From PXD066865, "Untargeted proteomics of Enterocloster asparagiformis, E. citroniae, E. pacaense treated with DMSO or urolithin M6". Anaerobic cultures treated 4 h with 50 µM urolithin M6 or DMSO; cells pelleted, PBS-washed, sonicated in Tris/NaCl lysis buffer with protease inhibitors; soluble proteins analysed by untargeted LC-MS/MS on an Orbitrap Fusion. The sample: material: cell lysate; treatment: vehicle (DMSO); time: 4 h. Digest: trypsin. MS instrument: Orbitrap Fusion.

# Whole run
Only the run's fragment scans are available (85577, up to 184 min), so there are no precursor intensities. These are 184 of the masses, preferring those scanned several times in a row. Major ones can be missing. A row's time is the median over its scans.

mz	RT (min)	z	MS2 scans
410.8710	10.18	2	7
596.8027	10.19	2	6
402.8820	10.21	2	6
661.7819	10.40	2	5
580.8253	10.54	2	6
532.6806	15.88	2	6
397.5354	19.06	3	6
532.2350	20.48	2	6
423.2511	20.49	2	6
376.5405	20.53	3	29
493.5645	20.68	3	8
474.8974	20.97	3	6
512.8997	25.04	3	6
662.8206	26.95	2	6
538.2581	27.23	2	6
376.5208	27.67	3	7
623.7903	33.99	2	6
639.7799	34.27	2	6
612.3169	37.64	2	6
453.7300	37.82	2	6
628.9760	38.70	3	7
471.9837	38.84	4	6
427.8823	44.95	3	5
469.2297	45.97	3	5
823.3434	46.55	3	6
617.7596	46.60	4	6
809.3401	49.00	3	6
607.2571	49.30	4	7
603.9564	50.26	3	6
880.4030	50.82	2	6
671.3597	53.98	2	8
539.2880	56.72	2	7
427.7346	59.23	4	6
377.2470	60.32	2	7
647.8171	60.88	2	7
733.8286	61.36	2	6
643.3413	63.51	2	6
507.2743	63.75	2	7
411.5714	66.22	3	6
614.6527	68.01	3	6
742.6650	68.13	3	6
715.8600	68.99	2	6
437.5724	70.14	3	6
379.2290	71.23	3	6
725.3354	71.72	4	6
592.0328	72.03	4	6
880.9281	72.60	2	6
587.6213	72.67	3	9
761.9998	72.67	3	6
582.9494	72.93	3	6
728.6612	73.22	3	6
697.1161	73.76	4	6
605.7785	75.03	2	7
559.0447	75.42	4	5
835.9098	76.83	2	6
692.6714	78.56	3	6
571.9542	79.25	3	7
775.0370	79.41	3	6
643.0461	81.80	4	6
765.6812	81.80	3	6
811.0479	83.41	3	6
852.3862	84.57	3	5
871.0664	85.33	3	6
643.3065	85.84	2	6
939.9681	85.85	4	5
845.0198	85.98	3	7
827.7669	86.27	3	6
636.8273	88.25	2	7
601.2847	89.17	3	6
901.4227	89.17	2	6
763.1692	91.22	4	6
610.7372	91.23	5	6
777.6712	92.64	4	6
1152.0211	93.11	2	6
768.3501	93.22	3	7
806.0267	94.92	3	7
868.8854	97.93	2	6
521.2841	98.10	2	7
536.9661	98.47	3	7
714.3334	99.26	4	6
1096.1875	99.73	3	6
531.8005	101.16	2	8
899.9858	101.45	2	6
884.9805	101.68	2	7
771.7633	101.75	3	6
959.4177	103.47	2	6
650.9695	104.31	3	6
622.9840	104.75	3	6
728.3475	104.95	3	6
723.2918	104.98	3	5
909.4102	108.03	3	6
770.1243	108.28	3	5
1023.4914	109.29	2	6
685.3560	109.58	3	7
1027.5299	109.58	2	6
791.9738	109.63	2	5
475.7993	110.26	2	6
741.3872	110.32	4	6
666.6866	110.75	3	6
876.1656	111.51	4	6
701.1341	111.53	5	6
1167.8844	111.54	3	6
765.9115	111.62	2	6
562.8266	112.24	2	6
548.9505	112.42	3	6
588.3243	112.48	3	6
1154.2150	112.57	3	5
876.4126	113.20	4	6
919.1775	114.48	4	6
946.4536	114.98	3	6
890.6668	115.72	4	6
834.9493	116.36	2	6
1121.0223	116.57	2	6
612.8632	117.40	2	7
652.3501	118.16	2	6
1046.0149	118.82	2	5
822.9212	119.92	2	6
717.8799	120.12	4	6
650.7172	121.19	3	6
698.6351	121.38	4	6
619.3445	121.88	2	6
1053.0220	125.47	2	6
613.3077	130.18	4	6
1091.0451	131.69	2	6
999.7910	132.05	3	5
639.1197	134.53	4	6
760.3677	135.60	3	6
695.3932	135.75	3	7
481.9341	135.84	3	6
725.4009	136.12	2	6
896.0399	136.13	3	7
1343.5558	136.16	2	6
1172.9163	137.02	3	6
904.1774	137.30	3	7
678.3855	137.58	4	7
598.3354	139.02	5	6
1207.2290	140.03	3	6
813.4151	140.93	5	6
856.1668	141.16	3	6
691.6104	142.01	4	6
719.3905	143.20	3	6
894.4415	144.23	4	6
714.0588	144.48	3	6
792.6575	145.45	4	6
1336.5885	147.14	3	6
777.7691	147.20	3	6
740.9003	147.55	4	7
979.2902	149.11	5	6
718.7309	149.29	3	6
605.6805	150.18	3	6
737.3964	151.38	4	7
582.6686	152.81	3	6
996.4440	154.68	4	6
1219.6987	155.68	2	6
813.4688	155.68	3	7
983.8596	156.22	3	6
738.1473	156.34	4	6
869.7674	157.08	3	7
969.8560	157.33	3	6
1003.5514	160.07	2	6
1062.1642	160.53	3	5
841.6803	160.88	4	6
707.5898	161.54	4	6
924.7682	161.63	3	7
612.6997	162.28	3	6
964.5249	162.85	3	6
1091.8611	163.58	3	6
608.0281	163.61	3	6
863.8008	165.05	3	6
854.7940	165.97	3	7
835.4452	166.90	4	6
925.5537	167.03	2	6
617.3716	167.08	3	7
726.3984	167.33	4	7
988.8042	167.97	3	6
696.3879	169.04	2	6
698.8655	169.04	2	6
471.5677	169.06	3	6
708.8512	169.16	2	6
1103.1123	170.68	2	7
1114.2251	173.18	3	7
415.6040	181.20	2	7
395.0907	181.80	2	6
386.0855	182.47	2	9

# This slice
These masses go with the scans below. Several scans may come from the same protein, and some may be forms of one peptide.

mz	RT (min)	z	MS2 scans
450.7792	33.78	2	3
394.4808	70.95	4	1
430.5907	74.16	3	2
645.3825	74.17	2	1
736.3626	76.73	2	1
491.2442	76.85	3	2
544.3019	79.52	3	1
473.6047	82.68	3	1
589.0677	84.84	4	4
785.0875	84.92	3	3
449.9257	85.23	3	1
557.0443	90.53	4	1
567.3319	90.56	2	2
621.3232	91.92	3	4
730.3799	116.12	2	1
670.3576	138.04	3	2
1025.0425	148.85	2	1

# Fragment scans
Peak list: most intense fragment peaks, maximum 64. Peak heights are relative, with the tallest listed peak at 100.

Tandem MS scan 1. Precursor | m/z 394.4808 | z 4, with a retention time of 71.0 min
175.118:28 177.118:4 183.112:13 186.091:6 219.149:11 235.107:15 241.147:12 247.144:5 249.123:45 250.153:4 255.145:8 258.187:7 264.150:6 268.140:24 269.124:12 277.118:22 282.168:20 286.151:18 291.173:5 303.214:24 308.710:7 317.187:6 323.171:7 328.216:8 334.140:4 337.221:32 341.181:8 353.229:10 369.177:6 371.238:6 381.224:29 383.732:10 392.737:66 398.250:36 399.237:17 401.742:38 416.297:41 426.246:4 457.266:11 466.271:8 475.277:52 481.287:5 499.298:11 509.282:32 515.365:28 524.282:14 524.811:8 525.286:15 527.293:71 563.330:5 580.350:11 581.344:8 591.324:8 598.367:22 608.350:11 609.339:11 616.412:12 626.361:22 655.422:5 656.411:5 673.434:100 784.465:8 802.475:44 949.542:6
Best candidate: ERIQVFEGTVIKR (very high)
From: Large ribosomal subunit protein bL19 (rplS, C0D0S0, [Clostridium] asparagiforme)
Ion assignments: y1 at 175.118 | internal VF-CO at 219.149 | internal VF at 247.144 | internal FE-CO at 249.123 | b4-H2O++ at 255.145 | y4++ at 258.187 | b4++ at 264.150 | b2-H2O at 268.140 | b2-NH3 at 269.124 | internal FE at 277.118 | b2 at 286.151 | y2 at 303.214 | y5++ at 308.710 | y8+++ at 317.187 | y6-H2O++ at 328.216 | internal FEG at 334.140 | y6++ at 337.221 | a3 at 371.238 | b3-H2O at 381.224 | y7-H2O++ at 392.737 | internal RIQ at 398.250 | b3 at 399.237 | y7++ at 401.742 | y3 at 416.297 | y8-H2O++ at 466.271 | y8++ at 475.277 | a4 at 499.298 | b4-H2O at 509.282 | y4 at 515.365 | y9++ at 524.811 | b4 at 527.293 | a5 at 598.367 | b5-H2O at 608.350 | b5-NH3 at 609.339 | y5 at 616.412 | b5 at 626.361 | y6-H2O at 655.422 | y6-NH3 at 656.411 | y6 at 673.434 | y7-H2O at 784.465 | y7 at 802.475 | y8 at 949.542

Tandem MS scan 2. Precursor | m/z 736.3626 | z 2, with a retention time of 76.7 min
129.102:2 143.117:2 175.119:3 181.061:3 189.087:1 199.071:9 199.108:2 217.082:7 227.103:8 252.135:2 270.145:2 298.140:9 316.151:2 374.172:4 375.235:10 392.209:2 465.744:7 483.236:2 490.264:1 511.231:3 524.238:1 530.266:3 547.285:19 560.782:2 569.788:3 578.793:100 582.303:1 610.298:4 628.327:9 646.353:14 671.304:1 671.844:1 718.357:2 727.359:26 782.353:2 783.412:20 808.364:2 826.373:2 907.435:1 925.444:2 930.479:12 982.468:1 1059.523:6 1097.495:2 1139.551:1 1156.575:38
Best candidate: ESVPEFHVGDTVR (very high)
From: Large ribosomal subunit protein bL19 (rplS, C0D0S0, [Clostridium] asparagiforme)
Ion assignments: y1 at 175.119 | a2 at 189.087 | b2-H2O at 199.071 | internal PE-CO at 199.108 | b2 at 217.082 | internal PE at 227.103 | b3-H2O at 298.140 | b3 at 316.151 | internal PEF at 374.172 | y3 at 375.235 | y7++ at 392.209 | y8++ at 465.744 | y4 at 490.264 | internal PEFH at 511.231 | b5-H2O at 524.238 | y9++ at 530.266 | y5 at 547.285 | y10-H2O++ at 569.788 | y10++ at 578.793 | internal PEFHV at 610.298 | y11++ at 628.327 | y6 at 646.353 | b6-H2O at 671.304 | y12++ at 671.844 | precursor-H2O++ at 727.359 | y7 at 783.412 | b7-H2O at 808.364 | b7 at 826.373 | b8-H2O at 907.435 | b8 at 925.444 | y8 at 930.479 | b9 at 982.468 | y9 at 1059.523 | b10 at 1097.495 | y10-NH3 at 1139.551 | y10 at 1156.575

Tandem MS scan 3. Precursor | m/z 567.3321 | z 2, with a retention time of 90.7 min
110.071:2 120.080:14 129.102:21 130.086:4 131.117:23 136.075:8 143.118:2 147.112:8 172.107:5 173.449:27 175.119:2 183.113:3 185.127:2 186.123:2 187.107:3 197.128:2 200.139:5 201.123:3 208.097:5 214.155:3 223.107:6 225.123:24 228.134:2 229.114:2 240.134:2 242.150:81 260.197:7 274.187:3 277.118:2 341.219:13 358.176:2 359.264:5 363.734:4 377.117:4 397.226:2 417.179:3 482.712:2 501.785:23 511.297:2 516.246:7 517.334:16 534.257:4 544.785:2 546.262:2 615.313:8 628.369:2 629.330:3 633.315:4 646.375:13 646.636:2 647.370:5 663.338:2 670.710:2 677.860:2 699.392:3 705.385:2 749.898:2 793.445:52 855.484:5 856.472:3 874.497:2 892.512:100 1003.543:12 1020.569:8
Best candidate: IQVFEGTVIK (very high)
From: Large ribosomal subunit protein bL19 (rplS, C0D0S0, [Clostridium] asparagiforme)
Ion assignments: imm(F) at 120.080 | y1-H2O at 129.102 | y1-NH3 at 130.086 | y1 at 147.112 | internal TV-H2O at 183.113 | internal QV-CO at 200.139 | internal TV at 201.123 | a2 at 214.155 | b2-NH3 at 225.123 | internal QV at 228.134 | b2 at 242.150 | y2 at 260.197 | internal FE at 277.118 | b3 at 341.219 | y3 at 359.264 | y7++ at 397.226 | y9-H2O++ at 501.785 | y5 at 517.334 | y6-H2O at 628.369 | y6 at 646.375 | y7 at 793.445 | y8-H2O at 874.497 | y8 at 892.512 | y9-NH3 at 1003.543 | y9 at 1020.569

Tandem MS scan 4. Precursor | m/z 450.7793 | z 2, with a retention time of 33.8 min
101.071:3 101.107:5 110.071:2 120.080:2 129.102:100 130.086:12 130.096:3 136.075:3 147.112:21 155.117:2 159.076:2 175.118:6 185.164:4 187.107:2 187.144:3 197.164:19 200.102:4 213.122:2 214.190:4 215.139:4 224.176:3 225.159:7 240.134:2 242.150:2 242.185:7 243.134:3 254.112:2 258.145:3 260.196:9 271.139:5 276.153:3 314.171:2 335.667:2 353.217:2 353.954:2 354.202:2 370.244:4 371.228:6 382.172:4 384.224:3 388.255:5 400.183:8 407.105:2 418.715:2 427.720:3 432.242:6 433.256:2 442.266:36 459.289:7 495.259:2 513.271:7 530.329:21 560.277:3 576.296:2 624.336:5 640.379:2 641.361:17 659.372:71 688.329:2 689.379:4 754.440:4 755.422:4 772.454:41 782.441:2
Best candidate: KIEAAQLK (very high)
From: Large ribosomal subunit protein bL19 (rplS, C0D0S0, [Clostridium] asparagiforme)
Ion assignments: imm(Q) at 101.071 | a1 at 101.107 | y1-H2O at 129.102 | y1-NH3 at 130.086 | y1 at 147.112 | internal AQ at 200.102 | b4-NH3++ at 213.122 | a2 at 214.190 | internal IE-CO at 215.139 | b2-H2O at 224.176 | b2-NH3 at 225.159 | internal QL at 242.150 | b2 at 242.185 | internal IE at 243.134 | y2 at 260.196 | internal AAQ at 271.139 | internal IEA at 314.171 | b3-H2O at 353.217 | b3-NH3 at 354.202 | y3-H2O at 370.244 | b3 at 371.228 | internal AAQL at 384.224 | y3 at 388.255 | internal EAAQ at 400.183 | b4 at 442.266 | y4 at 459.289 | y5 at 530.329 | b6-NH3 at 624.336 | b6 at 641.361 | y6 at 659.372 | b7 at 754.440 | y7-NH3 at 755.422 | y7 at 772.454

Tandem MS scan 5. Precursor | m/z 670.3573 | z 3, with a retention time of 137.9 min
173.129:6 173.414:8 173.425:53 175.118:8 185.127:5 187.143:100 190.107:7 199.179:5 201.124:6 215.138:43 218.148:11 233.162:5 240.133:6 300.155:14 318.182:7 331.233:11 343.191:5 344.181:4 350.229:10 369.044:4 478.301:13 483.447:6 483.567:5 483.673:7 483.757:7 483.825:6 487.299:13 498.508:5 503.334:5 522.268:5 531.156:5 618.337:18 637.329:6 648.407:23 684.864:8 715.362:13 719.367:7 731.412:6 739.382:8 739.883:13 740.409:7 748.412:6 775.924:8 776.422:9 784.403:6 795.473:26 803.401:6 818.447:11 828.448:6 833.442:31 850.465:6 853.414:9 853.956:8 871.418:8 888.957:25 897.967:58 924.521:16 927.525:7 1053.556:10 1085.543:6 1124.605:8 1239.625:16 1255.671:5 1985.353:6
Best candidate: TLEGLQKDAEEFGLFLAK (very high)
From: 2Fe-2S iron-sulfur cluster-binding domain protein (CLOSTASPAR_05273, C0D7M6, [Clostridium] asparagiforme)
Ion assignments: internal LA at 185.127 | a2 at 187.143 | y2-NH3 at 201.124 | b2 at 215.138 | y2 at 218.148 | internal LEG at 300.155 | internal FGL at 318.182 | y3 at 331.233 | b3 at 344.181 | y4 at 478.301 | y6 at 648.407 | y13-H2O++ at 739.382 | y13-NH3++ at 739.883 | y7 at 795.473 | y15++ at 833.442 | y16-H2O++ at 888.957 | y16++ at 897.967 | y8 at 924.521 | y9 at 1053.556 | b10 at 1085.543 | y10 at 1124.605 | y11 at 1239.625

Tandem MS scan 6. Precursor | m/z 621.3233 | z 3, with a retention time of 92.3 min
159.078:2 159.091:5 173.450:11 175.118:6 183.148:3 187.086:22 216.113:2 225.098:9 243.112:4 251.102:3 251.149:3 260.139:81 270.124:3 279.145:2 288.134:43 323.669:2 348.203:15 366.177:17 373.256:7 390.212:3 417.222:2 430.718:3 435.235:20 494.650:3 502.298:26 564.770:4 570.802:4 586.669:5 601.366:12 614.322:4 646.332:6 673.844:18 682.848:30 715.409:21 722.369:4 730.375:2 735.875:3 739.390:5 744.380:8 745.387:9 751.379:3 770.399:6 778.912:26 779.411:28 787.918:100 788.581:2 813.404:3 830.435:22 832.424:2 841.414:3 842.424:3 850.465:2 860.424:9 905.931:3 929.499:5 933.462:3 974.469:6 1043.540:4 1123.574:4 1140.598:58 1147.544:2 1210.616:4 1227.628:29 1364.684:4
Best candidate: TWPLHSPNVDNVEVVR (very high)
From: Large ribosomal subunit protein bL19 (rplS, C0D0S0, [Clostridium] asparagiforme)
Ion assignments: imm(W) at 159.091 | y1 at 175.118 | internal HS at 225.098 | internal LH at 251.149 | a2 at 260.139 | b2-H2O at 270.124 | b2 at 288.134 | internal PLH at 348.203 | y3 at 373.256 | internal PLHS at 435.235 | y4 at 502.298 | y10++ at 570.802 | y5 at 601.366 | y11++ at 614.322 | internal PLHSPN at 646.332 | y12-H2O++ at 673.844 | y12++ at 682.848 | y6 at 715.409 | b6 at 722.369 | y13-H2O++ at 730.375 | y13++ at 739.390 | y14-H2O++ at 778.912 | y14-NH3++ at 779.411 | y14++ at 787.918 | y7-NH3 at 813.404 | y7 at 830.435 | y8 at 929.499 | b8 at 933.462 | y9 at 1043.540 | y10-NH3 at 1123.574 | y10 at 1140.598 | b10 at 1147.544 | y11-NH3 at 1210.616 | y11 at 1227.628 | y12 at 1364.684

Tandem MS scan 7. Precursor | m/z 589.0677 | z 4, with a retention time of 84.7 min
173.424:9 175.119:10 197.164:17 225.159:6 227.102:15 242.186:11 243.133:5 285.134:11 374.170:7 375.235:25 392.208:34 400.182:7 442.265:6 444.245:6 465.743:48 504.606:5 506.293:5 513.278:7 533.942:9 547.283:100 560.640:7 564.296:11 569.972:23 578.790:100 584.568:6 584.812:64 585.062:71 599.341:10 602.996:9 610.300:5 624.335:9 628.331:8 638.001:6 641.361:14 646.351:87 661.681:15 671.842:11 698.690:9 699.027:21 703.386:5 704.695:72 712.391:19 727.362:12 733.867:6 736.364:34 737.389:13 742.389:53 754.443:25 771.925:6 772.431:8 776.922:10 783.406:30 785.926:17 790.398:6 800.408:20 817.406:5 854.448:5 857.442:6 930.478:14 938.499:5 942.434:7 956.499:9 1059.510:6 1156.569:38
Compared with scan 2, this peptide measures about 881.53 Da heavier. Recurring here: scan 2's y6, y7, y7++, y8, y8++, y10, y10++ and y12++.
Best candidate: KIEAAQLKESVPEFHVGDTVR (very high)
From: Large ribosomal subunit protein bL19 (rplS, C0D0S0, [Clostridium] asparagiforme)
Ion assignments: y1 at 175.119 | b2-NH3 at 225.159 | internal PE at 227.102 | b2 at 242.186 | internal IE at 243.133 | internal FH at 285.134 | internal PEF at 374.170 | y3 at 375.235 | y7++ at 392.208 | internal EAAQ at 400.182 | b4 at 442.265 | internal KESV at 444.245 | y8++ at 465.743 | b9++ at 506.293 | y14+++ at 533.942 | y5 at 547.283 | b15+++ at 569.972 | y10++ at 578.790 | precursor-H2O++++ at 584.568 | precursor-NH3++++ at 584.812 | precursor-NH3++++ M+1 at 585.062 | b11++ at 599.341 | b16+++ at 602.996 | internal PEFHV at 610.300 | b6-NH3 at 624.335 | y17+++ at 638.001 | b6 at 641.361 | y6 at 646.351 | y18+++ at 661.681 | y12++ at 671.842 | b13-H2O++ at 703.386 | y19+++ at 704.695 | b13++ at 712.391 | y13-H2O++ at 727.362 | y13++ at 736.364 | y20+++ at 742.389 | b7 at 754.443 | b14-H2O++ at 776.922 | y7 at 783.406 | b14++ at 785.926 | y14++ at 800.408 | b15++ at 854.448 | y8 at 930.478 | y17++ at 956.499 | y10 at 1156.569

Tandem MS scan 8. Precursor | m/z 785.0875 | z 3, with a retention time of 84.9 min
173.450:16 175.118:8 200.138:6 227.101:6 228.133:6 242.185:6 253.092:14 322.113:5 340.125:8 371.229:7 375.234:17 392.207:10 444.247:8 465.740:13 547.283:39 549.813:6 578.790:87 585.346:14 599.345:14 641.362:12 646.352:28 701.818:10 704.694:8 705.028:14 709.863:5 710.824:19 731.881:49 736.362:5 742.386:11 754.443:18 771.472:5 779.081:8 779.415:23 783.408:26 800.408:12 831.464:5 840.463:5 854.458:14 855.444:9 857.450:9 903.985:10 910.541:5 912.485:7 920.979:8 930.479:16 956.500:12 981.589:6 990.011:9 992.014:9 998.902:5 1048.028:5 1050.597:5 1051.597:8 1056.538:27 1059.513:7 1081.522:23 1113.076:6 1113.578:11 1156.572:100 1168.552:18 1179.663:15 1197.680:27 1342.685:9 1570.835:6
Same neutral mass as scan 7, at another charge and at about the same time. Shared peaks include scan 7's y8++, y10, y10++, y13++, y14++, y17++, y19+++ and y20+++.
Best candidate: KIEAAQLKESVPEFHVGDTVR (very high)
From: Large ribosomal subunit protein bL19 (rplS, C0D0S0, [Clostridium] asparagiforme)
Ion assignments: y1 at 175.118 | internal PE at 227.101 | b2 at 242.185 | b3 at 371.229 | y3 at 375.234 | y7++ at 392.207 | internal KESV at 444.247 | y8++ at 465.740 | y5 at 547.283 | b10++ at 549.813 | y10++ at 578.790 | b11++ at 599.345 | b6 at 641.362 | y6 at 646.352 | y19+++ at 704.694 | y19+++ M+1 at 705.028 | y13++ at 736.362 | y20+++ at 742.386 | b7 at 754.443 | precursor-H2O+++ at 779.081 | precursor-NH3+++ at 779.415 | y7 at 783.408 | y14++ at 800.408 | b15++ at 854.458 | b16++ at 903.985 | y16++ at 920.979 | y8 at 930.479 | y17++ at 956.500 | b18++ at 990.011 | y18++ at 992.014 | y19-NH3++ at 1048.028 | y19++ at 1056.538 | y9 at 1059.513 | y20++ at 1113.076 | y20++ M+1 at 1113.578 | y10 at 1156.572 | b11-H2O at 1179.663 | b11 at 1197.680 | y12 at 1342.685 | b14 at 1570.835

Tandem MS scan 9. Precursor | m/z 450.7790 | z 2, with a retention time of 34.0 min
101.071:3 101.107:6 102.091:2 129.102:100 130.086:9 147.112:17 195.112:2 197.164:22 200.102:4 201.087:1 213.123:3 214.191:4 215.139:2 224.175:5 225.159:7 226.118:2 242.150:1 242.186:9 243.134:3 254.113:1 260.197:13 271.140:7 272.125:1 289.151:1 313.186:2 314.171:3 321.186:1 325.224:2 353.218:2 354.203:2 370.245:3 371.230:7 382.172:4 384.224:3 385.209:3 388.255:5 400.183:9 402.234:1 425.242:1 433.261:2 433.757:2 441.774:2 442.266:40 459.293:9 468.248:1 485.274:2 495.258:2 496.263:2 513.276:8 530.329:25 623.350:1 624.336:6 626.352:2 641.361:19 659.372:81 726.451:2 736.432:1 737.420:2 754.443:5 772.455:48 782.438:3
Same precursor as scan 4 and at about the same time. The peaks in common include scan 4's b7, y1, y2, y3, y4, y5, y6 and y7.
Best candidate: KIEAAQLK (very high)
From: Large ribosomal subunit protein bL19 (rplS, C0D0S0, [Clostridium] asparagiforme)
Ion assignments: imm(Q) at 101.071 | a1 at 101.107 | y1-H2O at 129.102 | y1-NH3 at 130.086 | y1 at 147.112 | internal AQ at 200.102 | internal EA at 201.087 | b4-NH3++ at 213.123 | a2 at 214.191 | internal IE-CO at 215.139 | b2-H2O at 224.175 | b2-NH3 at 225.159 | internal QL at 242.150 | b2 at 242.186 | internal IE at 243.134 | internal EAA-H2O at 254.113 | y2 at 260.197 | internal AAQ at 271.140 | internal EAA at 272.125 | internal AQL at 313.186 | internal IEA at 314.171 | b6++ at 321.186 | b3-H2O at 353.218 | b3-NH3 at 354.203 | y3-H2O at 370.245 | b3 at 371.230 | internal AAQL at 384.224 | internal IEAA at 385.209 | y3 at 388.255 | internal EAAQ at 400.183 | b4-NH3 at 425.242 | precursor-H2O++ at 441.774 | b4 at 442.266 | y4 at 459.293 | y5 at 530.329 | b6-H2O at 623.350 | b6-NH3 at 624.336 | b6 at 641.361 | y6 at 659.372 | a7 at 726.451 | b7-H2O at 736.432 | b7-NH3 at 737.420 | b7 at 754.443 | y7 at 772.455

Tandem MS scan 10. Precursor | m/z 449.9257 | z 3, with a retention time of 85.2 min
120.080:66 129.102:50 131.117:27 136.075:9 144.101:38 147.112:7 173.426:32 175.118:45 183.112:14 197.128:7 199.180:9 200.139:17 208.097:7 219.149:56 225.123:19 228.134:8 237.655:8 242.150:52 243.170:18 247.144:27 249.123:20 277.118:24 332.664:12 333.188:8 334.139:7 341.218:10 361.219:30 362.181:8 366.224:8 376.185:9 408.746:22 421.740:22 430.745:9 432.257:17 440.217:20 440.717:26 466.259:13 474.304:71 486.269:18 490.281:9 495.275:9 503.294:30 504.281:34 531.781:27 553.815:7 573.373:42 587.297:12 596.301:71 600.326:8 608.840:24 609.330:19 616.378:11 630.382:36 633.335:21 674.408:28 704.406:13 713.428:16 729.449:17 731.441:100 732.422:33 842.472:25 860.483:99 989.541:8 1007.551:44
Relative to scan 3, this peptide measures about 214.11 Da heavier. The peaks in common include scan 3's b2 and b3. Shifted by that mass: that scan's y1 to 361.219 (y2 here), y2 to 474.304 (y3 here), y3 to 573.373 (y4 here), y5 to 731.441 (y6 here), y6 to 860.483 (y7 here).
Best candidate: IQVFEGTVIK[Carboxymethyl]R (moderate)
From: Large ribosomal subunit protein bL19 (rplS, C0D0S0, [Clostridium] asparagiforme), if the peptide is right
Ion assignments: imm(F) at 120.080 | y1 at 175.118 | internal QV-CO at 200.139 | internal VF-CO at 219.149 | b2-NH3 at 225.123 | internal QV at 228.134 | y3++ at 237.655 | b2 at 242.150 | internal VF at 247.144 | internal FE-CO at 249.123 | internal FE at 277.118 | internal FEG at 334.139 | b3 at 341.218 | y2 at 361.219 | y6++ at 366.224 | internal VFE at 376.185 | y7-H2O++ at 421.740 | y7++ at 430.745 | y3 at 474.304 | y8-H2O++ at 495.275 | y8++ at 504.281 | y9++ at 553.815 | y4 at 573.373 | y10-H2O++ at 608.840 | y10-NH3++ at 609.330 | y6-H2O at 713.428 | y6 at 731.441 | y7-H2O at 842.472 | y7 at 860.483 | y8-H2O at 989.541 | y8 at 1007.551

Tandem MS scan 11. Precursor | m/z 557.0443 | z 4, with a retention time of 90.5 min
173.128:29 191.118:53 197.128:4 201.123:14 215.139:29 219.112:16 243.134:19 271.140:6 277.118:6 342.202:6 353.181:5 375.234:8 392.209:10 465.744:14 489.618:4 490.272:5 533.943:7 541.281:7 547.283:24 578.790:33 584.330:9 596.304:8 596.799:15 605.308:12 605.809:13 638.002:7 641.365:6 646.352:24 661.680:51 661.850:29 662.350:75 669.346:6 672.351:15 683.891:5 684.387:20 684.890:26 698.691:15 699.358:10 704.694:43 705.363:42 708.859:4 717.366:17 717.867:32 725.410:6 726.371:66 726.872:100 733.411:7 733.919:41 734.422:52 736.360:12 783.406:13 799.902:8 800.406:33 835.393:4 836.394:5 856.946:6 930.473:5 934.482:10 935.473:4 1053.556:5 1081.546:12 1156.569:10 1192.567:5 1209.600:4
Against scan 8, the neutral mass is about 128.09 Da lighter. Shared peaks include scan 8's y7++, y8, y8++, y10, y10++, y13++, y14++ and y19+++. Shifted by that mass, divided by the ion's charge: scan 8's b3 to 243.134 (b2 here), y16++ to 856.946 (y15++ here).
Best candidate: IEAAQLKESVPEFHVGDTVR (very high)
From: Large ribosomal subunit protein bL19 (rplS, C0D0S0, [Clostridium] asparagiforme)
Ion assignments: a2 at 215.139 | b2 at 243.134 | internal AAQ at 271.140 | y3 at 375.234 | y7++ at 392.209 | y8++ at 465.744 | y14+++ at 533.943 | y5 at 547.283 | y10++ at 578.790 | y17+++ at 638.002 | y6 at 646.352 | y18+++ at 661.680 | y19+++ at 704.694 | y13++ at 736.360 | y7 at 783.406 | y14++ at 800.406 | y15++ at 856.946 | y8 at 930.473 | y10 at 1156.569

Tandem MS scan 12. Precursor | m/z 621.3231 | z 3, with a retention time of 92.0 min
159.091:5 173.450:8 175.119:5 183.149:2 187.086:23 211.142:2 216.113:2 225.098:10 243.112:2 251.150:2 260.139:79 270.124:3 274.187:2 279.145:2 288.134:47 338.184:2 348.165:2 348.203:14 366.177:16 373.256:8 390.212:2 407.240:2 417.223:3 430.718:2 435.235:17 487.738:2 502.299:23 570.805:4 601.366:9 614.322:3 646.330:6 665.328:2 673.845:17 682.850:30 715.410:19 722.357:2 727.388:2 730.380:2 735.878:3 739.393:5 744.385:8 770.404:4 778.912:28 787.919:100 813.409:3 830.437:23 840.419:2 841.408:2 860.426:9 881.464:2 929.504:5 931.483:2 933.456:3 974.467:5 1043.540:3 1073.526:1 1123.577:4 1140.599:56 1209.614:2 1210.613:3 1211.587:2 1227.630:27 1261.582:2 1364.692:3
The same precursor as scan 6 and at about the same time. Recurring here: scan 6's y10, y10++, y11, y11++, y12, y12++, y13++ and y14++.
Best candidate: TWPLHSPNVDNVEVVR (very high)
From: Large ribosomal subunit protein bL19 (rplS, C0D0S0, [Clostridium] asparagiforme)
Ion assignments: imm(W) at 159.091 | y1 at 175.119 | internal PL-CO at 183.149 | internal PL at 211.142 | internal HS at 225.098 | internal LH at 251.150 | a2 at 260.139 | b2-H2O at 270.124 | y2 at 274.187 | b2 at 288.134 | internal LHS at 338.184 | internal PLH at 348.203 | y3 at 373.256 | internal PLHS at 435.235 | y4 at 502.299 | y10++ at 570.805 | y5 at 601.366 | y11++ at 614.322 | internal PLHSPN at 646.330 | y12-H2O++ at 673.845 | y12++ at 682.850 | y6 at 715.410 | b6 at 722.357 | y13-H2O++ at 730.380 | y13++ at 739.393 | y14-H2O++ at 778.912 | y14++ at 787.919 | y7-NH3 at 813.409 | y7 at 830.437 | y8 at 929.504 | precursor++ at 931.483 | b8 at 933.456 | y9 at 1043.540 | y10-NH3 at 1123.577 | y10 at 1140.599 | y11-H2O at 1209.614 | y11-NH3 at 1210.613 | y11 at 1227.630 | y12 at 1364.692

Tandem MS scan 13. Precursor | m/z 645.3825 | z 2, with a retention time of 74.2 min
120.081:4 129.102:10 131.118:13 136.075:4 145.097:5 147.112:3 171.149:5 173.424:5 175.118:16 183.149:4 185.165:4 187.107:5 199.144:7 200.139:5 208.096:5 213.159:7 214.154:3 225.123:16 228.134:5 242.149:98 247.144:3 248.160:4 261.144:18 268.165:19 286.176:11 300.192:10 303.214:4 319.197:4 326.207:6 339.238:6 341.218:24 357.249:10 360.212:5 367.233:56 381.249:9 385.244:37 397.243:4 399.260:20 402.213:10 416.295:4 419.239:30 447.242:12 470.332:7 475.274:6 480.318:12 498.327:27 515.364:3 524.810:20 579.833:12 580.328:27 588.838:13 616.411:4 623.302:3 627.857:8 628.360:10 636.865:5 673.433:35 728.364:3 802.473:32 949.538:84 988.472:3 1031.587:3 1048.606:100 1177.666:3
Relative to scan 3, this peptide measures about 156.10 Da heavier. Recurring here: scan 3's b2 and b3. Moved by the same mass: that scan's y1 to 303.214 (y2 here), y2 to 416.295 (y3 here), y3 to 515.364 (y4 here), y5 to 673.433 (y6 here), y6 to 802.473 (y7 here).
Best candidate: IQVFEGTVIKR (very high)
From: Large ribosomal subunit protein bL19 (rplS, C0D0S0, [Clostridium] asparagiforme)
Ion assignments: imm(F) at 120.081 | y1 at 175.118 | internal VI-CO at 185.165 | internal QV-CO at 200.139 | internal VI at 213.159 | a2 at 214.154 | b2-NH3 at 225.123 | internal QV at 228.134 | b2 at 242.149 | internal VF at 247.144 | y5-NH3++ at 300.192 | y2 at 303.214 | b3 at 341.218 | y3 at 416.295 | y8++ at 475.274 | y4 at 515.364 | y9++ at 524.810 | y10-H2O++ at 579.833 | y10-NH3++ at 580.328 | y10++ at 588.838 | y5 at 616.411 | precursor-NH3++ at 636.865 | y6 at 673.433 | y7 at 802.473 | y8 at 949.538 | y9-NH3 at 1031.587 | y9 at 1048.606

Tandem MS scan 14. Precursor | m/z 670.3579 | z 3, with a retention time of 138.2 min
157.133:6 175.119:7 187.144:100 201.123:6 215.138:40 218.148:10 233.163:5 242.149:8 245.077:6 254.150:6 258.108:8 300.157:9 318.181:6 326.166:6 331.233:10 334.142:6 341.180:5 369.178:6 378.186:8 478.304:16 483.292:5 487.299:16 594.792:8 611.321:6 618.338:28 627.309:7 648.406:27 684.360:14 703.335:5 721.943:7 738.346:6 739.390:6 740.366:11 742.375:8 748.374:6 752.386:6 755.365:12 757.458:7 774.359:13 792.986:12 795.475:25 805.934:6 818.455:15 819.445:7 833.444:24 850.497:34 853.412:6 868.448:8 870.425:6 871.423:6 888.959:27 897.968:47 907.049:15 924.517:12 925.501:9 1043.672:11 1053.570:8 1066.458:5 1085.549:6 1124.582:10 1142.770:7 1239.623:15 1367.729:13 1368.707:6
Same precursor as scan 5 and at about the same time. The peaks in common include that scan's y6, y7, y8, y9, y10, y11, y15++ and y16++.
Best candidate: TLEGLQKDAEEFGLFLAK (very high)
From: 2Fe-2S iron-sulfur cluster-binding domain protein (CLOSTASPAR_05273, C0D7M6, [Clostridium] asparagiforme)
Ion assignments: a2 at 187.144 | y2-NH3 at 201.123 | b2 at 215.138 | y2 at 218.148 | internal LQ at 242.149 | internal LEG at 300.157 | internal FGL at 318.181 | b3-H2O at 326.166 | y3 at 331.233 | internal EFG at 334.142 | y4 at 478.304 | y6 at 648.406 | y12++ at 684.360 | y13-H2O++ at 739.390 | y7 at 795.475 | y15++ at 833.444 | b8-NH3 at 868.448 | y16-H2O++ at 888.959 | y16++ at 897.968 | y8 at 924.517 | y9 at 1053.570 | b10 at 1085.549 | y10 at 1124.582 | y11 at 1239.623 | y12 at 1367.729

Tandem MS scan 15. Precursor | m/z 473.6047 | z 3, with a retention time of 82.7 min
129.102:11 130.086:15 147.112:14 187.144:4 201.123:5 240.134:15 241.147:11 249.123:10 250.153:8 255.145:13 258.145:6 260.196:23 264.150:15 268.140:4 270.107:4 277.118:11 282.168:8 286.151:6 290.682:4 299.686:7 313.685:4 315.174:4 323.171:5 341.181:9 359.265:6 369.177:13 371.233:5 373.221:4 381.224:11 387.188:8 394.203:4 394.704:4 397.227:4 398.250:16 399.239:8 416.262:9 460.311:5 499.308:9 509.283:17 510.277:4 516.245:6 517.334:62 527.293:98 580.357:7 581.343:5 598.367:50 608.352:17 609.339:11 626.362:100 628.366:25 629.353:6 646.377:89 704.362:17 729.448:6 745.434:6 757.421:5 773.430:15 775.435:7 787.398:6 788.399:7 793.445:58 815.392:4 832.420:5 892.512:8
Against scan 1, the neutral mass is about 156.10 Da lighter. Shared peaks include that scan's b2, b4, b4++ and b5. Moved by the same mass: that scan's y2 to 147.112 (y1 here), y3 to 260.196 (y2 here), y4 to 359.265 (y3 here), y5 to 460.311 (y4 here), y6 to 517.334 (y5 here).
Best candidate: ERIQVFEGTVIK (very high)
From: Large ribosomal subunit protein bL19 (rplS, C0D0S0, [Clostridium] asparagiforme)
Ion assignments: y1-H2O at 129.102 | y1-NH3 at 130.086 | y1 at 147.112 | internal TV at 201.123 | internal GTV-H2O at 240.134 | internal FE-CO at 249.123 | b4-H2O++ at 255.145 | internal GTV at 258.145 | y2 at 260.196 | b4++ at 264.150 | b2-H2O at 268.140 | internal FE at 277.118 | b2 at 286.151 | b5++ at 313.685 | y3 at 359.265 | b3-H2O at 381.224 | internal EGTV at 387.188 | y7++ at 397.227 | internal RIQ at 398.250 | y4 at 460.311 | b4-H2O at 509.283 | y5 at 517.334 | b4 at 527.293 | a5 at 598.367 | b5-H2O at 608.352 | b5-NH3 at 609.339 | b5 at 626.362 | y6-H2O at 628.366 | y6-NH3 at 629.353 | y6 at 646.377 | a6 at 745.434 | b6 at 773.430 | y7-H2O at 775.435 | y7 at 793.445 | y8 at 892.512

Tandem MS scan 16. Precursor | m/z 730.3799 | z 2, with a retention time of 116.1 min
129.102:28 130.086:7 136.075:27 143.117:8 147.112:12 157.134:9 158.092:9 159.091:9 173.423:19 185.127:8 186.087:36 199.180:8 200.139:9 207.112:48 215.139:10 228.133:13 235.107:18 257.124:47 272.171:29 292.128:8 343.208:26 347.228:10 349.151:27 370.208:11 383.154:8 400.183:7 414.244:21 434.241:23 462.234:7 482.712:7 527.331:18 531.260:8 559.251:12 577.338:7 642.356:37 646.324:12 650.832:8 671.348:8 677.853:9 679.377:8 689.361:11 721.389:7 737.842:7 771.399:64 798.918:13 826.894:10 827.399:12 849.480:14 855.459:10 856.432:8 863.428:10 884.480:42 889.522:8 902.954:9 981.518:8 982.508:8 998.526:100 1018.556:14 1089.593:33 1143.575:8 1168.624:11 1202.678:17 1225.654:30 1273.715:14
Best candidate: SFGGINLEDIAAPR (very high)
From: Malic enzyme, NAD binding domain protein (CLOSTASPAR_01203, C0CW49, [Clostridium] asparagiforme)
Ion assignments: internal IA-CO at 157.134 | y1-NH3 at 158.092 | internal IA at 185.127 | internal IN-CO at 200.139 | a2 at 207.112 | internal IN at 228.133 | b2 at 235.107 | y2 at 272.171 | b3 at 292.128 | y3 at 343.208 | b4 at 349.151 | y4 at 414.244 | a5 at 434.241 | b5 at 462.234 | y5 at 527.331 | b6-NH3 at 559.251 | y6 at 642.356 | b7-H2O at 671.348 | y13-H2O++ at 677.853 | b7 at 689.361 | y7 at 771.399 | y8 at 884.480 | y9 at 998.526 | y11 at 1168.624 | y12 at 1225.654

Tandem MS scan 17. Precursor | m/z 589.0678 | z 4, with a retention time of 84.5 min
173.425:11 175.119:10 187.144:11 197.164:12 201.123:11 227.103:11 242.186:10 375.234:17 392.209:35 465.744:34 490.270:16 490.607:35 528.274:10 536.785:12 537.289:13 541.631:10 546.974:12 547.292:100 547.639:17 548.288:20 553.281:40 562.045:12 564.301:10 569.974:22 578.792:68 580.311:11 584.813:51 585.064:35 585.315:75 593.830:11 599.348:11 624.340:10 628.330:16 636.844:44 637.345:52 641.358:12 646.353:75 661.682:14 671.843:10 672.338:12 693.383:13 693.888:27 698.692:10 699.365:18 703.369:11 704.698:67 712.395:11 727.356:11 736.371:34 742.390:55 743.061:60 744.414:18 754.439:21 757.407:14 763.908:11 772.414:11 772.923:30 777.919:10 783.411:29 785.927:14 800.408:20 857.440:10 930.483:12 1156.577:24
Same precursor as scan 7 and at about the same time. Shared peaks include scan 7's y10, y10++, y12++, y13++, y14++, y18+++, y19+++ and y20+++.
Best candidate: KIEAAQLKESVPEFHVGDTVR (very high)
From: Large ribosomal subunit protein bL19 (rplS, C0D0S0, [Clostridium] asparagiforme)
Ion assignments: y1 at 175.119 | internal TV at 201.123 | internal PE at 227.103 | b2 at 242.186 | y3 at 375.234 | y7++ at 392.209 | y8++ at 465.744 | b15+++ at 569.974 | y10++ at 578.792 | precursor-NH3++++ at 584.813 | precursor-NH3++++ M+1 at 585.064 | precursor-NH3++++ M+2 at 585.315 | b11++ at 599.348 | b6-NH3 at 624.340 | y11++ at 628.330 | b6 at 641.358 | y6 at 646.353 | y18+++ at 661.682 | y12++ at 671.843 | y19+++ at 704.698 | b13++ at 712.395 | y13-H2O++ at 727.356 | y13++ at 736.371 | y20+++ at 742.390 | b7 at 754.439 | y7 at 783.411 | b14++ at 785.927 | y14++ at 800.408 | y8 at 930.483 | y10 at 1156.577

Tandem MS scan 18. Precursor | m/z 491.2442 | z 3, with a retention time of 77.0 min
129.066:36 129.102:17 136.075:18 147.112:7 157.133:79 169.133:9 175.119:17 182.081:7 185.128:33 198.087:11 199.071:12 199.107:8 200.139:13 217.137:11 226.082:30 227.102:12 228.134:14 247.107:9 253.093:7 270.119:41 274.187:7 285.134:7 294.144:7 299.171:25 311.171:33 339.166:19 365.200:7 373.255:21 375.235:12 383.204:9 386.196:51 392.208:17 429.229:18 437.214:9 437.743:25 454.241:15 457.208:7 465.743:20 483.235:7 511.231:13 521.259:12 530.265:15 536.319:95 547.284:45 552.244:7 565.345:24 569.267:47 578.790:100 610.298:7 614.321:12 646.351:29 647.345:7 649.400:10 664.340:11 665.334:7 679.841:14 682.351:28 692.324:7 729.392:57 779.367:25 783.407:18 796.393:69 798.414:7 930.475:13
The same neutral mass as scan 2, at another charge and at about the same time. Shared peaks include that scan's y5, y6, y7, y7++, y8, y8++, y9++ and y10++.
Best candidate: ESVPEFHVGDTVR (very high)
From: Large ribosomal subunit protein bL19 (rplS, C0D0S0, [Clostridium] asparagiforme)
Ion assignments: y1 at 175.119 | b2-H2O at 199.071 | y2 at 274.187 | y3 at 375.235 | y7-H2O++ at 383.204 | y10+++ at 386.196 | y7++ at 392.208 | y8++ at 465.743 | internal PEFH at 511.231 | y9-H2O++ at 521.259 | y9++ at 530.265 | y5 at 547.284 | y10++ at 578.790 | internal PEFHV at 610.298 | y6 at 646.351 | y7 at 783.407 | y8 at 930.475

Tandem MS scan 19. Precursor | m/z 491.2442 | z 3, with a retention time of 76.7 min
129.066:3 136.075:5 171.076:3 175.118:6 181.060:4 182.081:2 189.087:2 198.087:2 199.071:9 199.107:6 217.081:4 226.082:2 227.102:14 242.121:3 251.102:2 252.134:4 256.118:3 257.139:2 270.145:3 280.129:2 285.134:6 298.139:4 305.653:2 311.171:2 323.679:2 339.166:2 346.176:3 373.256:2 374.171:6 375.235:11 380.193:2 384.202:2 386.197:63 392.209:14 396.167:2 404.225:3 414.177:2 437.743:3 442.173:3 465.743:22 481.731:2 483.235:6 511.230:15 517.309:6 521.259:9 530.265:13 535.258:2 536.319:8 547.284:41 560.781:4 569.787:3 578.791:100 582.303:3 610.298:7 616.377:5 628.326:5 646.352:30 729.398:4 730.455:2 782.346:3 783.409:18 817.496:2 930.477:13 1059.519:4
The same precursor as scan 18 and at about the same time. Shared peaks include scan 18's y6, y7, y7++, y8, y8++, y9++, y10++ and y10+++.
Best candidate: ESVPEFHVGDTVR (very high)
From: Large ribosomal subunit protein bL19 (rplS, C0D0S0, [Clostridium] asparagiforme)
Ion assignments: y1 at 175.118 | a2 at 189.087 | b2-H2O at 199.071 | internal PE-CO at 199.107 | b2 at 217.081 | internal PE at 227.102 | internal FH-CO at 257.139 | internal FH at 285.134 | b3-H2O at 298.139 | y6++ at 323.679 | internal PEF at 374.171 | y3 at 375.235 | internal FHV at 384.202 | y10+++ at 386.197 | y7++ at 392.209 | internal EFH-H2O at 396.167 | internal EFH at 414.177 | y8++ at 465.743 | internal PEFH at 511.230 | y9-H2O++ at 521.259 | y9++ at 530.265 | y5 at 547.284 | y10-H2O++ at 569.787 | y10++ at 578.791 | internal PEFHV at 610.298 | y11++ at 628.326 | y6 at 646.352 | y7 at 783.409 | y8 at 930.477 | y9 at 1059.519

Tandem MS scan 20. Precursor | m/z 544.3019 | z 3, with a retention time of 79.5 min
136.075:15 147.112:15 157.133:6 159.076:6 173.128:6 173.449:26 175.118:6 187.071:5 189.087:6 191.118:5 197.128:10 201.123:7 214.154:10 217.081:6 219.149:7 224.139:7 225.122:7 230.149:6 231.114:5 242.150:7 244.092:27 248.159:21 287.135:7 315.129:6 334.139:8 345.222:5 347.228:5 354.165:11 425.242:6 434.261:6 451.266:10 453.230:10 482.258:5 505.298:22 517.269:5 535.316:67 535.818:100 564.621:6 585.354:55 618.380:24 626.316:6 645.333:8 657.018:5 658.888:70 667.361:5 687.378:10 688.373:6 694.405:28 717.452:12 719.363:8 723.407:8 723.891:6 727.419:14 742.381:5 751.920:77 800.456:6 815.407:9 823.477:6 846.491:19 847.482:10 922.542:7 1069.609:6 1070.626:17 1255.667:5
Best candidate: GADAFVGVSRPNLVTK (very high)
From: Malic enzyme, NAD binding domain protein (CLOSTASPAR_01203, C0CW49, [Clostridium] asparagiforme)
Ion assignments: y1 at 147.112 | internal AD-CO at 159.076 | internal VT-CO at 173.128 | internal AD at 187.071 | internal VT at 201.123 | y2-H2O at 230.149 | b3 at 244.092 | y2 at 248.159 | a4 at 287.135 | b4 at 315.129 | internal DAF at 334.139 | y3 at 347.228 | y10++ at 535.818 | y11++ at 585.354 | y12++ at 658.888 | y13++ at 694.405 | y14++ at 751.920 | y10 at 1070.626
Probable second peptide in the scan: QLEVIASVTK (2+, m/z 544.32): b2 at 242.150 | y4 at 434.261 | y5 at 505.298 | y6 at 618.380 | y7 at 717.452 | y8 at 846.491

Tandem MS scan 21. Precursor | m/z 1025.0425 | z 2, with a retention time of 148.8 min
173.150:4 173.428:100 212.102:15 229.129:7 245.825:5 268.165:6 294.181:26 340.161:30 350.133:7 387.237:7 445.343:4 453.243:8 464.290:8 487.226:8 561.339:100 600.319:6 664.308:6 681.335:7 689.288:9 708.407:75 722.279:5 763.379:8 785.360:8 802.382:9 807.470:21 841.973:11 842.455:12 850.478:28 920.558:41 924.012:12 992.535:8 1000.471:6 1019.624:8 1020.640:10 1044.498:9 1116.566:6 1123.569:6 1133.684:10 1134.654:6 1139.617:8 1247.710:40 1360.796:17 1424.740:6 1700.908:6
Best candidate: SDFPNQINNVLVFPGIFK (very high)
From: Malic enzyme, NAD binding domain protein (CLOSTASPAR_01203, C0CW49, [Clostridium] asparagiforme)
Ion assignments: internal PN at 212.102 | internal PGI at 268.165 | y2 at 294.181 | internal PNQ at 340.161 | b3 at 350.133 | internal PNQI at 453.243 | y4 at 464.290 | internal FPNQ at 487.226 | y5 at 561.339 | b6 at 689.288 | y6 at 708.407 | y7 at 807.470 | y15-NH3++ at 841.973 | y15++ at 850.478 | y8 at 920.558 | y16++ at 924.012 | y9 at 1019.624 | y11 at 1247.710 | y12 at 1360.796

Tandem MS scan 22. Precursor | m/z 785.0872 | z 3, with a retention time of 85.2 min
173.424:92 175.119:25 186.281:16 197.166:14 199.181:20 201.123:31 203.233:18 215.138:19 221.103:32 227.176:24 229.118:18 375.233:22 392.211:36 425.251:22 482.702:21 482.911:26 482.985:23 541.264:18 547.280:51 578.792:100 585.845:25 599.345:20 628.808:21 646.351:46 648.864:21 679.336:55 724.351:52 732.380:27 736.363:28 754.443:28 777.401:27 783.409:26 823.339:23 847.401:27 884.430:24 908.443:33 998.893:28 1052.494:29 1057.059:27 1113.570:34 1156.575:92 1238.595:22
The same precursor as scan 8 and at about the same time. Shared peaks include scan 8's y3, y5, y6, y7, y7++, y10, y10++ and y13++.
Best candidate: KIEAAQLKESVPEFHVGDTVR (high)
From: Large ribosomal subunit protein bL19 (rplS, C0D0S0, [Clostridium] asparagiforme)
Ion assignments: y1 at 175.119 | y3 at 375.233 | y7++ at 392.211 | y5 at 547.280 | y10++ at 578.792 | b11++ at 599.345 | y6 at 646.351 | y13++ at 736.363 | b7 at 754.443 | y7 at 783.409 | y10 at 1156.575

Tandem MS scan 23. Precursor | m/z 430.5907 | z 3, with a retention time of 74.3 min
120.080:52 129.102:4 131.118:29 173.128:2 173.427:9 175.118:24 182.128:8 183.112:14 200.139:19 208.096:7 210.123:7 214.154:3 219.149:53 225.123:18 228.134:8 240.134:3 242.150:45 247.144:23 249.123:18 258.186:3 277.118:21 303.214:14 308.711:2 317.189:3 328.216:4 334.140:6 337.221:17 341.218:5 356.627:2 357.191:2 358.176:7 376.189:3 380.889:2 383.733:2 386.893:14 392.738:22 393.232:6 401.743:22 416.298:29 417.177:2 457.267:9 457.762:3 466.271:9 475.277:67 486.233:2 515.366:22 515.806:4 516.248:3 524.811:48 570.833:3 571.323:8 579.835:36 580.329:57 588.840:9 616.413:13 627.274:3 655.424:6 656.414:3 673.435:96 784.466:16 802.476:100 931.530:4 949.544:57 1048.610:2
The same neutral mass as scan 13, in a different charge state and at about the same time. Recurring here: scan 13's y5, y6, y7, y8, y8++, y9, y9++ and y10++.
Best candidate: IQVFEGTVIKR (very high)
From: Large ribosomal subunit protein bL19 (rplS, C0D0S0, [Clostridium] asparagiforme)
Ion assignments: imm(F) at 120.080 | y1 at 175.118 | y3-NH3++ at 200.139 | a2 at 214.154 | internal VF-CO at 219.149 | b2-NH3 at 225.123 | internal QV at 228.134 | b2 at 242.150 | internal VF at 247.144 | internal FE-CO at 249.123 | y4++ at 258.186 | internal FE at 277.118 | y2 at 303.214 | y5++ at 308.711 | y8+++ at 317.189 | y6-H2O++ at 328.216 | internal FEG at 334.140 | y6++ at 337.221 | b3 at 341.218 | internal VFE-H2O at 358.176 | internal VFE at 376.189 | y7-H2O++ at 392.738 | y7-NH3++ at 393.232 | y7++ at 401.743 | y3 at 416.298 | y8-H2O++ at 466.271 | y8++ at 475.277 | y4 at 515.366 | y9-H2O++ at 515.806 | y9++ at 524.811 | y10-H2O++ at 579.835 | y10-NH3++ at 580.329 | y10++ at 588.840 | y5 at 616.413 | y6-H2O at 655.424 | y6-NH3 at 656.414 | y6 at 673.435 | y7-H2O at 784.466 | y7 at 802.476 | y8-H2O at 931.530 | y8 at 949.544 | y9 at 1048.610

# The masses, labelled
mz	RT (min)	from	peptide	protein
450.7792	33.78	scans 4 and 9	KIEAAQLK	rplS
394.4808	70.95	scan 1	ERIQVFEGTVIKR	rplS
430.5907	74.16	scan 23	IQVFEGTVIKR	rplS
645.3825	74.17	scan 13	IQVFEGTVIKR	rplS
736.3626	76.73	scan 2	ESVPEFHVGDTVR	rplS
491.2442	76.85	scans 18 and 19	ESVPEFHVGDTVR	rplS
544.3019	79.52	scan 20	GADAFVGVSRPNLVTK	Malic enzyme, NAD binding domain protein (C0CW49)
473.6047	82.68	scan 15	ERIQVFEGTVIK	rplS
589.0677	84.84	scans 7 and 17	KIEAAQLKESVPEFHVGDTVR	rplS
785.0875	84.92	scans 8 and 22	KIEAAQLKESVPEFHVGDTVR	rplS
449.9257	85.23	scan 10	IQVFEGTVIK[Carboxymethyl]R (uncertain)	rplS, if the peptide is right
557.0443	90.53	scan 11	IEAAQLKESVPEFHVGDTVR	rplS
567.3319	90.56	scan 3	IQVFEGTVIK	rplS
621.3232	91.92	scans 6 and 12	TWPLHSPNVDNVEVVR	rplS
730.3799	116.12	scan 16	SFGGINLEDIAAPR	Malic enzyme, NAD binding domain protein (C0CW49)
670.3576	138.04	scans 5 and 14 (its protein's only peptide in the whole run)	TLEGLQKDAEEFGLFLAK	2Fe-2S iron-sulfur cluster-binding domain protein (C0D7M6) (rests on one peptide)
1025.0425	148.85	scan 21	SDFPNQINNVLVFPGIFK	Malic enzyme, NAD binding domain protein (C0CW49)

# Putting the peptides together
- Scans 1, 2, 3, 4, 6, 7, 8, 9, 11, 12, 13, 15, 17, 18, 19, 22 and 23: 9 peptides of Large ribosomal subunit protein bL19 (rplS, C0D0S0, [Clostridium] asparagiforme). These scans cover residues 28-48, 59-71 and 94-109 of its 136 residues. Scan 10 may belong here too.
- Scans 16, 20 and 21: 3 peptides of Malic enzyme, NAD binding domain protein (CLOSTASPAR_01203, C0CW49, [Clostridium] asparagiforme). These scans cover residues 126-139, 253-268 and 307-324 of its 389 residues.